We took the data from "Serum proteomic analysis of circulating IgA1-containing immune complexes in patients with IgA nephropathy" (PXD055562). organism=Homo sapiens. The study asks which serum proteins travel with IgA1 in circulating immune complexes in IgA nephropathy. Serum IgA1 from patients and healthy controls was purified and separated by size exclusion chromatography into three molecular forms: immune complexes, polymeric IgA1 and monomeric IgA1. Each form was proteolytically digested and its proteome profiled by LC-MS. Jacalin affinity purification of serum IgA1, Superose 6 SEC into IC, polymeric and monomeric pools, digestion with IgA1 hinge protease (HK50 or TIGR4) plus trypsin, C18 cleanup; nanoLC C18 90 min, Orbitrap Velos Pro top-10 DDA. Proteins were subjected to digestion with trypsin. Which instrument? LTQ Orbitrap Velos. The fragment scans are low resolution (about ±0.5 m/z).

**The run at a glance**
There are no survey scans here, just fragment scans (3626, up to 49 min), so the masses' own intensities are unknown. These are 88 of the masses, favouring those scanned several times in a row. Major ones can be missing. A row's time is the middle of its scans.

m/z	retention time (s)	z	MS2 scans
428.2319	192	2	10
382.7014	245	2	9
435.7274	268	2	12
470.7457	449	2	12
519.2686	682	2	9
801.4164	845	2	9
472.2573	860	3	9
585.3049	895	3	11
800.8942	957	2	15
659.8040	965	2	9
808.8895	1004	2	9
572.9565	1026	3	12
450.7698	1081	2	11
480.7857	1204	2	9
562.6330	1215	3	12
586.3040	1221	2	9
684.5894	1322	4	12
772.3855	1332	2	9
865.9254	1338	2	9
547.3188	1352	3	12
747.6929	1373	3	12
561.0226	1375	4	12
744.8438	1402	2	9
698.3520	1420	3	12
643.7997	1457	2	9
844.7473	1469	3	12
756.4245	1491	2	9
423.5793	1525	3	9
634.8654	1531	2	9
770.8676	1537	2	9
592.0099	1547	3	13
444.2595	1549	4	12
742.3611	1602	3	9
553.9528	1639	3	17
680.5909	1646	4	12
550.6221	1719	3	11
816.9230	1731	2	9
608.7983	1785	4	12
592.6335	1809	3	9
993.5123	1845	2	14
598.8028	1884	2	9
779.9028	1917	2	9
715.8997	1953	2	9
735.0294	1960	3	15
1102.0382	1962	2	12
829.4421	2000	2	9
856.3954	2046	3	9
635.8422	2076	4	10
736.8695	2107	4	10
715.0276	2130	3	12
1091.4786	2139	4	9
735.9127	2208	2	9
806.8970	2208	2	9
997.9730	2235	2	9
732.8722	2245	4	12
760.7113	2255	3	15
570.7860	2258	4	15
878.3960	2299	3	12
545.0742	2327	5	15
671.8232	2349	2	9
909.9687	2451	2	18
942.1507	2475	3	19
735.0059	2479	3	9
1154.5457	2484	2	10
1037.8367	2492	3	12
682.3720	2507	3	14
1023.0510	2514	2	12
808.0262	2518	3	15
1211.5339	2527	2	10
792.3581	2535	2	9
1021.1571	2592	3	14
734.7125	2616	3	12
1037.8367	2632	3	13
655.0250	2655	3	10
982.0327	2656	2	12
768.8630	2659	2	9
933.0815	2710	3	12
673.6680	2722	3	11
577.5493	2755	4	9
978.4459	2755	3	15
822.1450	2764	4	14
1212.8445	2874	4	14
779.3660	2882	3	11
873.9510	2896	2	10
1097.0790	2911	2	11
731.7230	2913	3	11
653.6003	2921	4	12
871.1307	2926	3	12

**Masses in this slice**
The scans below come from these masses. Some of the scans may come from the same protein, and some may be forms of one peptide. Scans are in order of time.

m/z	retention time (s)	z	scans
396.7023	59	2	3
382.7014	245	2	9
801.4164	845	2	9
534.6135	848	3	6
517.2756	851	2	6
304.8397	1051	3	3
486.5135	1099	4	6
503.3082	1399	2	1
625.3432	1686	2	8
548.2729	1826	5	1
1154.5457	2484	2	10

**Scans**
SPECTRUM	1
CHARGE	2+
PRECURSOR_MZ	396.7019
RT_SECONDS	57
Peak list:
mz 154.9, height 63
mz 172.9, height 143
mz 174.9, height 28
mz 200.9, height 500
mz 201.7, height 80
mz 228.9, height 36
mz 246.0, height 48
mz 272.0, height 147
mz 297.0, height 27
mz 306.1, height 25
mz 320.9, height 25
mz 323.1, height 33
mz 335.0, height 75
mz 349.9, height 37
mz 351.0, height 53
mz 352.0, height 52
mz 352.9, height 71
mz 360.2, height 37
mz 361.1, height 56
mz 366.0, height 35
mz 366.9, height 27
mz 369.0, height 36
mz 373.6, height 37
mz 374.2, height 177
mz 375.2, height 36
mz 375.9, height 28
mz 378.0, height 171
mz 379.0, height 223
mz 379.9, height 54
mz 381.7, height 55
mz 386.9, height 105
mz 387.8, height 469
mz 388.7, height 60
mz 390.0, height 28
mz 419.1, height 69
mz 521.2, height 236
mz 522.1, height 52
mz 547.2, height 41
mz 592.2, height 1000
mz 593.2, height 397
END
Fragment assignments: y1 = 174.9 | y2 = 246.0 | y3 = 374.2 | y4 = 521.2 | y5 = 592.2 | b2 = 200.9 | b3 = 272.0 | b4 = 419.1 | b5 = 547.2 | a2 = 172.9 | p-18^2 = 387.8 | y3 iso1 = 375.2 | y4 iso1 = 522.1 | y5 iso1 = 593.2
Candidate sequences:
  AEAFQAR - 0.99

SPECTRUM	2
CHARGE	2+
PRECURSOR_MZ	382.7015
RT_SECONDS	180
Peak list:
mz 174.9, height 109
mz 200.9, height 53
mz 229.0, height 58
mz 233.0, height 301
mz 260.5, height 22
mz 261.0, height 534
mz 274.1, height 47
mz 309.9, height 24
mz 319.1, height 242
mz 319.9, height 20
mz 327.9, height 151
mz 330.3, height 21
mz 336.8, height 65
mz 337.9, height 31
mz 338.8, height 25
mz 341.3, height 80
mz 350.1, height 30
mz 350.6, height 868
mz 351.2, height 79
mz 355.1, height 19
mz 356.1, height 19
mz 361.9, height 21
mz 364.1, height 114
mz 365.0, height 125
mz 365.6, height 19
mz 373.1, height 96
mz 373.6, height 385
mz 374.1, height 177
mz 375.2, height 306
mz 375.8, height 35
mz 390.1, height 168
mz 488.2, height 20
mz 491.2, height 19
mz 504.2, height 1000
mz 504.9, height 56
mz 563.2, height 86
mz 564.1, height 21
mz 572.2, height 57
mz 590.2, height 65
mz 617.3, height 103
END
Fragment assignments: no assignments
Candidate sequences: unknown

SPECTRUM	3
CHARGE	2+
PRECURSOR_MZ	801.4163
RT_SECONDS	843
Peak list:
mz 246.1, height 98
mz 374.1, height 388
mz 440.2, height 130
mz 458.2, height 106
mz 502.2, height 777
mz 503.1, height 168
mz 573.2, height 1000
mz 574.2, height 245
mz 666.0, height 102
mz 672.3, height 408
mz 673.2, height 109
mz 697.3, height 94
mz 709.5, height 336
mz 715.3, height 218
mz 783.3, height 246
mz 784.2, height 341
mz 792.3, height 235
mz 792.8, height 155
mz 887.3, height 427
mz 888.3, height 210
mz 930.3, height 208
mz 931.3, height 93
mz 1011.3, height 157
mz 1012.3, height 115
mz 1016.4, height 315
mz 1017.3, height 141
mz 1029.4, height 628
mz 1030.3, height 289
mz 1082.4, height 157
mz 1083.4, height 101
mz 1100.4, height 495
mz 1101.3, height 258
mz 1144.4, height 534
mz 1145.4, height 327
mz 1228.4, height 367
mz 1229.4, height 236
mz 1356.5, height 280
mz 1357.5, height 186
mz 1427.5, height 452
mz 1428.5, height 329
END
Fragment assignments: y2 = 246.1 | y6 = 672.3 | y9 = 1029.4 | b5 = 573.2 | b8 = 930.3 | b12 = 1356.5 | b13 = 1427.5 | y4-17 = 440.2 | y9-18 = 1011.3 | a4 = 458.2 | y7-18 or b7-18 = 783.3 | p-18^2 = 792.3 | b5 iso1 = 574.2 | y6 iso1 = 673.2 | b8 iso1 = 931.3 | y9-18 iso1 = 1012.3 | y9 iso1 = 1030.3 | b12 iso1 = 1357.5 | b13 iso1 = 1428.5
Candidate sequences:
  IDEKSLDESKNPAR - 0.65

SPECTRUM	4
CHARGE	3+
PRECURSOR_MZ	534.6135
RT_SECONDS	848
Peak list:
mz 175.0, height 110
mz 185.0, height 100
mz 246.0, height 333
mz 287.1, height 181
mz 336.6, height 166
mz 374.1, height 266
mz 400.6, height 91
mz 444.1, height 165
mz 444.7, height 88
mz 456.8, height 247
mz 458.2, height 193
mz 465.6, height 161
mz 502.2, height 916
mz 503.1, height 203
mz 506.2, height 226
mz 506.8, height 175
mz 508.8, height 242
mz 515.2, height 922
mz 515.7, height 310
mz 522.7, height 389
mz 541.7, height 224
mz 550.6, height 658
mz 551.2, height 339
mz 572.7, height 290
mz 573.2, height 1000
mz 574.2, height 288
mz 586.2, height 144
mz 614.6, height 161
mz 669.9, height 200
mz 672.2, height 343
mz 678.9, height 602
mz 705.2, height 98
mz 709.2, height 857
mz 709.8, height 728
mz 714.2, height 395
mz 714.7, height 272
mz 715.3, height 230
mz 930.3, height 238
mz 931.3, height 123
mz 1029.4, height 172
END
Fragment assignments: y1 = 175.0 | y2 = 246.0 | y6 = 672.2 | y6^2 = 336.6 | y9 = 1029.4 | y9^2 = 515.2 | b5^2 = 287.1 | b8 = 930.3 | b8^2 = 465.6 | b12^2 = 678.9 | b13^2 = 714.2 | y9-18^2 = 506.2 | b8-18^2 = 456.8 | b12-18^2 = 669.9 | b13-18^2 = 705.2 | a4 = 458.2 | b5 or b10^2 = 573.2 | b8 iso1 = 931.3
Candidate sequences:
  IDEKSLDESKNPAR - 0.30
  LANIDEEMLQKAAR - 0.05
More than one sequence is compatible with the scan.

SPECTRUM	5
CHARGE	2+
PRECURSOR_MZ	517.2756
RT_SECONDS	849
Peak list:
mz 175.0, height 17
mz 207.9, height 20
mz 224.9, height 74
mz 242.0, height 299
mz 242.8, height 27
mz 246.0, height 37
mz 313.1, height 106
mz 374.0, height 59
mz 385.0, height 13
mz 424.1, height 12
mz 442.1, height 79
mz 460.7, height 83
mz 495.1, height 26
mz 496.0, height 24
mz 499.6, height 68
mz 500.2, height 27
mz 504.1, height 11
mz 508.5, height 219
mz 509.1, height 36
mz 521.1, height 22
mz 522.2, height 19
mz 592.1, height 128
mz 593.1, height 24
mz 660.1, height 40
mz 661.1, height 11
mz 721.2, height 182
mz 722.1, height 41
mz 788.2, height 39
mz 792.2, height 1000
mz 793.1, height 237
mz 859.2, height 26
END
Against scan 1, the neutral mass is about 241.15 Da heavier. Shared peaks include scan 1's y1, y2, y3, y4 and y5. Moved by the same mass: that scan's b2 to 442.1 (b4 here), b4 to 660.1 (b6 here), b5 to 788.2 (b7 here).
Fragment assignments: y1 = 175.0 | y2 = 246.0 | y3 = 374.0 | y4 = 521.1 | y5 = 592.1 | y6 = 721.2 | y7 = 792.2 | y8^2 = 460.7 | b2 = 242.0 | b3 = 313.1 | b4 = 442.1 | b6 = 660.1 | b7 = 788.2 | b8 = 859.2 | y4-17 = 504.1 | b2-17 = 224.9 | b4-18 = 424.1 | b5-18 = 495.1 | y5 iso1 = 593.1 | b6 iso1 = 661.1 | y6 iso1 = 722.1 | y7 iso1 = 793.1
Candidate sequences:
  LQAEAFQAR - 0.99

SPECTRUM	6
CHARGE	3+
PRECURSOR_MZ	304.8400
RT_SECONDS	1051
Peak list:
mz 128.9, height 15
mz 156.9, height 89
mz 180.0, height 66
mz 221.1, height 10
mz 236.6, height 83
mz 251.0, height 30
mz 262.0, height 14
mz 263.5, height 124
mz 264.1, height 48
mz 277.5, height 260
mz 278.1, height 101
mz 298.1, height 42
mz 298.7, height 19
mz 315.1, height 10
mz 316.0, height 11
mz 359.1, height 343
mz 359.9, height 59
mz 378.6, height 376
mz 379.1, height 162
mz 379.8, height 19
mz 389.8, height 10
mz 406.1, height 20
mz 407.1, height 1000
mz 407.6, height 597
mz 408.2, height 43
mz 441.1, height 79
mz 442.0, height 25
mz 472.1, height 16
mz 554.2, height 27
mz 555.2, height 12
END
Fragment assignments: y3 = 359.1 | y3^2 = 180.0 | y4 = 472.1 | y4^2 = 236.6 | y6^2 = 378.6 | y7^2 = 407.1 | b2 = 156.9 | b4 = 441.1 | b5 = 554.2 | b5^2 = 277.5 | y3 iso1 = 359.9 | b4 iso1 = 442.0 | b5 iso1 = 555.2
Candidate sequences:
  VGFHLPSR - 0.99

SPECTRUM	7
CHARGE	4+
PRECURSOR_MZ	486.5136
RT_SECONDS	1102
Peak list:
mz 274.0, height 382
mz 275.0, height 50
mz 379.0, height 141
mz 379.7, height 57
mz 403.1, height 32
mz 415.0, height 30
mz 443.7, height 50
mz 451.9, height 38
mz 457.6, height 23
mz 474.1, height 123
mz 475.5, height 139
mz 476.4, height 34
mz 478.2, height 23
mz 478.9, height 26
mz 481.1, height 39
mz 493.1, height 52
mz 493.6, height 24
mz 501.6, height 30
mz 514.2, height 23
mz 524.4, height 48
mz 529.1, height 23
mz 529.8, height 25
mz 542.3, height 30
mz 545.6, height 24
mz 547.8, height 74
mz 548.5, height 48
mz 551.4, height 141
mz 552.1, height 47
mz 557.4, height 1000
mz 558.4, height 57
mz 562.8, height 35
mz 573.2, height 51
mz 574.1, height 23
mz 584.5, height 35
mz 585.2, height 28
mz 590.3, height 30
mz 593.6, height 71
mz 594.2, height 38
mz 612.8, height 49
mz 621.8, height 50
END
Fragment assignments: no assignments
Candidate sequences: unidentified

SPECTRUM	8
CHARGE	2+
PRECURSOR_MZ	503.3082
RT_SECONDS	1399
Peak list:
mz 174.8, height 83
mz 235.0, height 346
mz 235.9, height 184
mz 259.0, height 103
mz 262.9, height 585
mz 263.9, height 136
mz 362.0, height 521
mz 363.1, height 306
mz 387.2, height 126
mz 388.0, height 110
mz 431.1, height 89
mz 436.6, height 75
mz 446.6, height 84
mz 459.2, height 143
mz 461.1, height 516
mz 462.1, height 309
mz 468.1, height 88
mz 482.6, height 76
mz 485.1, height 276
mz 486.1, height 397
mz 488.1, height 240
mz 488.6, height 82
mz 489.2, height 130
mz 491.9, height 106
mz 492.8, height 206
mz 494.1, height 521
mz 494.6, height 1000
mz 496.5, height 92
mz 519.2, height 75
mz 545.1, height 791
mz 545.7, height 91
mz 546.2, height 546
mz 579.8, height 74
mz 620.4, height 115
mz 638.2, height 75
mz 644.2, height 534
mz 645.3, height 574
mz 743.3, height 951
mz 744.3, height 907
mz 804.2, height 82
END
Fragment assignments: y1 = 174.8 | y3 = 387.2 | y4 = 488.1 | y5 = 545.1 | y6 = 644.2 | y7 = 743.3 | b2 = 262.9 | b3 = 362.0 | b4 = 461.1 | a2 = 235.0 | p-18^2 = 494.1
Candidate sequences:
  VYVVGTVLR - 0.99

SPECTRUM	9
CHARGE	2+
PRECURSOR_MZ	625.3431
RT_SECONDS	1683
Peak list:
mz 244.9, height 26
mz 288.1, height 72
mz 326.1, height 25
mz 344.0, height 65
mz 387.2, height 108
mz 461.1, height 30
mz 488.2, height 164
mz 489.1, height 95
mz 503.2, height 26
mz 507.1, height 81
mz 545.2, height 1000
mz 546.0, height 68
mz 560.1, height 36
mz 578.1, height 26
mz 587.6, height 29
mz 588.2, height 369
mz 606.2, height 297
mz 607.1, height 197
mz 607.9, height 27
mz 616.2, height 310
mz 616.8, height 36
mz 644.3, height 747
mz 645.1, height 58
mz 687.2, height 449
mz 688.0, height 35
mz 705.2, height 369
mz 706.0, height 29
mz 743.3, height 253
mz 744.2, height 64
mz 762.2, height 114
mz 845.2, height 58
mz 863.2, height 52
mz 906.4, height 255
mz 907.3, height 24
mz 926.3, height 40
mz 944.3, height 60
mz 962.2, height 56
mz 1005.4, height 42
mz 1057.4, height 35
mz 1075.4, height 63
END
Compared with scan 8, this peptide measures about 244.07 Da heavier. The peaks in common include that scan's y3, y4, y5, y6 and y7. Shifted by that mass: scan 8's b2 to 507.1 (b4 here), b3 to 606.2 (b5 here), b4 to 705.2 (b6 here).
Fragment assignments: y2 = 288.1 | y3 = 387.2 | y4 = 488.2 | y5 = 545.2 | y6 = 644.3 | y7 = 743.3 | y8 = 906.4 | y9 = 1005.4 | y9^2 = 503.2 | b2 = 244.9 | b3 = 344.0 | b4 = 507.1 | b5 = 606.2 | b6 = 705.2 | b7 = 762.2 | b8 = 863.2 | b9 = 962.2 | b10 = 1075.4 | b3-18 = 326.1 | b5-18 = 588.2 | b6-18 = 687.2 | b8-18 = 845.2 | b9-18 = 944.3 | b10-18 = 1057.4 | a5 = 578.1 | p-18^2 = 616.2 | y6 iso1 = 645.1 | b6 iso1 = 706.0 | y8 iso1 = 907.3
Candidate sequences:
  EDVYVVGTVLR - 0.99

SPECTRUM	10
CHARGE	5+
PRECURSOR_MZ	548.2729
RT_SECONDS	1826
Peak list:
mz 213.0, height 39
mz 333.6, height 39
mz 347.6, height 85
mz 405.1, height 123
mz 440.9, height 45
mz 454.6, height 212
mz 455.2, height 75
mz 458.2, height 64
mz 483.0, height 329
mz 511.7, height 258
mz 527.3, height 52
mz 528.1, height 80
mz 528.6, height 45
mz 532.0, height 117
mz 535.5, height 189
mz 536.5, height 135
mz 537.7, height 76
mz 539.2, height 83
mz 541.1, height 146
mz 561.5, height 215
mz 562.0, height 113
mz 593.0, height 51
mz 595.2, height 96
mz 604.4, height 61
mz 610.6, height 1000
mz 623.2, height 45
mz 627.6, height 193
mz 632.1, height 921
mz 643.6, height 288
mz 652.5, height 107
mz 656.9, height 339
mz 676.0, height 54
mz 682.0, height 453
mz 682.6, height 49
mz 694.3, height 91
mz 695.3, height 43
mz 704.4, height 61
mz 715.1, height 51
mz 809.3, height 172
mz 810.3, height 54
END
Fragment assignments: y4 = 535.5 | y11^2 = 704.4 | y13^3 = 527.3 | y15^3 = 610.6 | y16^3 = 643.6 | y17^3 = 682.0 | y18^3 = 715.1 | b2 = 213.0 | b5 = 595.2 | b6 = 694.3 | b6^2 = 347.6 | b7 = 809.3 | b7^2 = 405.1 | b8^2 = 454.6 | b12-18^2 = 656.9 | b6 iso1 = 695.3 | b7 iso1 = 810.3
Candidate sequences:
  LVRPEVDVM(+15.99)CTAFHDNEETFLKK - 0.90

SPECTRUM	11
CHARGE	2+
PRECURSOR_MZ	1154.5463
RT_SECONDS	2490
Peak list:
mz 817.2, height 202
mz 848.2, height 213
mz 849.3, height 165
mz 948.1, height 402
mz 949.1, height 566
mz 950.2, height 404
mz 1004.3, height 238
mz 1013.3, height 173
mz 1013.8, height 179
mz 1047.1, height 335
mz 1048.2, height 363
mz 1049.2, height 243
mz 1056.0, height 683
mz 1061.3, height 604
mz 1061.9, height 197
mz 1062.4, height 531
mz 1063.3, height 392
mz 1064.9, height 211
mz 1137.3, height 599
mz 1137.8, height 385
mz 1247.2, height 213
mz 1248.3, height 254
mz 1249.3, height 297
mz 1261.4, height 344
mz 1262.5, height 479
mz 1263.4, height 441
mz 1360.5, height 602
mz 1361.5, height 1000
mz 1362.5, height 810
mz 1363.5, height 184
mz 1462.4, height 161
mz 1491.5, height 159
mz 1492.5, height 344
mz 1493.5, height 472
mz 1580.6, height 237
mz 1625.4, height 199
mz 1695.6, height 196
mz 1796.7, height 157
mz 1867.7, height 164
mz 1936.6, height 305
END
Fragment assignments: y8 = 817.2 | y9 = 948.1 | y10 = 1047.1 | y12 = 1247.2 | b8 = 848.2 | b10 = 1061.3 | b12 = 1261.4 | b13 = 1360.5 | b14 = 1491.5
Candidate sequences:
  STGKPTLYNVSLVMSDTAGTCY - 0.60

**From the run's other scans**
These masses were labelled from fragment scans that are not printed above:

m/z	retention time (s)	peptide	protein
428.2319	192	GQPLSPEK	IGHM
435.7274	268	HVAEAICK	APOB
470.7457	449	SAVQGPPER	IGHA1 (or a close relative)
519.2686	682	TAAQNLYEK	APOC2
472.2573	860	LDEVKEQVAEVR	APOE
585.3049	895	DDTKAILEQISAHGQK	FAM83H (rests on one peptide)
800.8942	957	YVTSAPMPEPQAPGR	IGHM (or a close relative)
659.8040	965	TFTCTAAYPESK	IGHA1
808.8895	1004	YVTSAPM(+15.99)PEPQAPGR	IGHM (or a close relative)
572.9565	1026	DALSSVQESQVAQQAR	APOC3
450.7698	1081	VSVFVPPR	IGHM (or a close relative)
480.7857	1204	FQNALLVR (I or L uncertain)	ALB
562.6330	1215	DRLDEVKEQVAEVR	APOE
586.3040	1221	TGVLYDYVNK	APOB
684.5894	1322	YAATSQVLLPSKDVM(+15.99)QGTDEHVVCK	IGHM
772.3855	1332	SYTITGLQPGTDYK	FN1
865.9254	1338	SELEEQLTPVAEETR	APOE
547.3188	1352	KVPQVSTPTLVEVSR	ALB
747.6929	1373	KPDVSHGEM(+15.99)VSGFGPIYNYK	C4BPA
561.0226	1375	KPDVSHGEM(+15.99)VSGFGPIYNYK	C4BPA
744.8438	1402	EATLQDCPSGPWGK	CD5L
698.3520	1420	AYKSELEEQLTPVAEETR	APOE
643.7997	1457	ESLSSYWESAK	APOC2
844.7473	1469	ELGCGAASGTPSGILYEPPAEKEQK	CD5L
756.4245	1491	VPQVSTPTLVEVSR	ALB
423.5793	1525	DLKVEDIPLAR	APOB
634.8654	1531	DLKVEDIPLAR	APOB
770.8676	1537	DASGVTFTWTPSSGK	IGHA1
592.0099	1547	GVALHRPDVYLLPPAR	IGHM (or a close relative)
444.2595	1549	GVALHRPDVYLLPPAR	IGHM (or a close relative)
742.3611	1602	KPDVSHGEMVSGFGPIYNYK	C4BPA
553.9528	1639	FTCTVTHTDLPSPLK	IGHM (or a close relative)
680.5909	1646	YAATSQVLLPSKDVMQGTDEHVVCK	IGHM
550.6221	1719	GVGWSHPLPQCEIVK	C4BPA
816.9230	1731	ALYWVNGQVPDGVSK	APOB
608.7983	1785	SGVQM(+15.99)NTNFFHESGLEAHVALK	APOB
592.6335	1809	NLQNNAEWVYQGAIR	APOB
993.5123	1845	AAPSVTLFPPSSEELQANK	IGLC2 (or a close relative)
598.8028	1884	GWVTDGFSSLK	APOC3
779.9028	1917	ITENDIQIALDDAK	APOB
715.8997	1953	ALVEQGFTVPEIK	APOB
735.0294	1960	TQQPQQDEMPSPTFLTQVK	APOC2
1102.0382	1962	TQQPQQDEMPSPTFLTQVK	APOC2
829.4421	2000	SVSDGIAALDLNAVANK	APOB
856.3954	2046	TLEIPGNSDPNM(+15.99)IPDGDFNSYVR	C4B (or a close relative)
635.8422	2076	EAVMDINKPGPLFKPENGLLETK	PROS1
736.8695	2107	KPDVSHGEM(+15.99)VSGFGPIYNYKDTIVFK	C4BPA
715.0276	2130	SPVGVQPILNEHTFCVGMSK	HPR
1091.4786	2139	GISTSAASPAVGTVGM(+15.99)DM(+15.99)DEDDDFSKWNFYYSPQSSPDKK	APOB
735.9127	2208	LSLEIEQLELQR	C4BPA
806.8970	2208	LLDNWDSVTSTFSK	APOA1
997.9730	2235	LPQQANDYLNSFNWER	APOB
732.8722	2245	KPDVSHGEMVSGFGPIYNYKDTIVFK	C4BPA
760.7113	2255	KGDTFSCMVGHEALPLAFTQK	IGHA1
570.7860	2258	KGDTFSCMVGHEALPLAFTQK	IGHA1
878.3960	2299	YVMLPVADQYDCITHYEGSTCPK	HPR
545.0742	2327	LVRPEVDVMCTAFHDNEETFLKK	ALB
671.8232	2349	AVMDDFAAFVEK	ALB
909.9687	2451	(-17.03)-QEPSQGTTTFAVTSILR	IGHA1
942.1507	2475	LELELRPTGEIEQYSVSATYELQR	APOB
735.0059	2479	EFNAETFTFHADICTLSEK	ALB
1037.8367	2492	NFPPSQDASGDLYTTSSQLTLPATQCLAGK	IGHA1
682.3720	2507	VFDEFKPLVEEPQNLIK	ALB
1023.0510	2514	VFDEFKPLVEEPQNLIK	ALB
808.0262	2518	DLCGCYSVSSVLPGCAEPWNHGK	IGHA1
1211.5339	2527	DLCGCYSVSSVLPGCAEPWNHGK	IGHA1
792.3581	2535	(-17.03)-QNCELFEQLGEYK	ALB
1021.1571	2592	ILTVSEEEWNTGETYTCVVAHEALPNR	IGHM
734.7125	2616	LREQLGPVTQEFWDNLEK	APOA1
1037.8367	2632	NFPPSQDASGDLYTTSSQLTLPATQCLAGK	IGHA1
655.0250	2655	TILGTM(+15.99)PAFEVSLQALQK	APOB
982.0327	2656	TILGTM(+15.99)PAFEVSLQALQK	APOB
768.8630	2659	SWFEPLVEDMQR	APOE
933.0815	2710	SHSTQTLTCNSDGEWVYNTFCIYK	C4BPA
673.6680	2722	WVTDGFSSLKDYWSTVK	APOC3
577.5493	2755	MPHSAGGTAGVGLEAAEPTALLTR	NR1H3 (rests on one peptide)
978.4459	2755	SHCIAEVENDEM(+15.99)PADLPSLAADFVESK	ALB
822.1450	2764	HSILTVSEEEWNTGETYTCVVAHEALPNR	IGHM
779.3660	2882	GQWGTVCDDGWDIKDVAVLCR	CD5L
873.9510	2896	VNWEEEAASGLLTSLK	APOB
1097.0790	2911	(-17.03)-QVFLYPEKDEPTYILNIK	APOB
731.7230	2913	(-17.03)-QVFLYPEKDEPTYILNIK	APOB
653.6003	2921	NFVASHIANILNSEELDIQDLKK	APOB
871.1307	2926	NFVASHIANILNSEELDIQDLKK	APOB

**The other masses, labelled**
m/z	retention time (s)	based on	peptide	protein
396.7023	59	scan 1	AEAFQAR	APOE
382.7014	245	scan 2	unknown	-
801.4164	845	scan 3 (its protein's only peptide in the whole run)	IDEKSLDESKNPAR (uncertain)	OTOP1, if the peptide is right (rests on one peptide)
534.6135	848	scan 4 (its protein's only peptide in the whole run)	IDEKSLDESKNPAR (only a guess)	OTOP1, if the peptide is right (rests on one peptide)
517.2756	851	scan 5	LQAEAFQAR	APOE
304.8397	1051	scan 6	VGFHLPSR	APOB
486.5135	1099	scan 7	unknown	-
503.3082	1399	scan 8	VYVVGTVLR	C4BPA
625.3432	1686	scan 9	EDVYVVGTVLR	C4BPA
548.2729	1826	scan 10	LVRPEVDVM(+15.99)CTAFHDNEETFLKK	ALB
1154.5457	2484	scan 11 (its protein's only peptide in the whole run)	STGKPTLYNVSLVMSDTAGTCY (uncertain)	Immunoglobulin mu heavy chain (P0DOX6), if the peptide is right (rests on one peptide)
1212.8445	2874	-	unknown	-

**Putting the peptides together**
- Scans 1 and 5: 2 peptides of Apolipoprotein E (APOE, P02649). These scans cover residues 270-278 of its 317 residues.
- Scans 8 and 9: 2 peptides of C4b-binding protein alpha chain (C4BPA, P04003). These scans cover residues 319-329 of its 597 residues.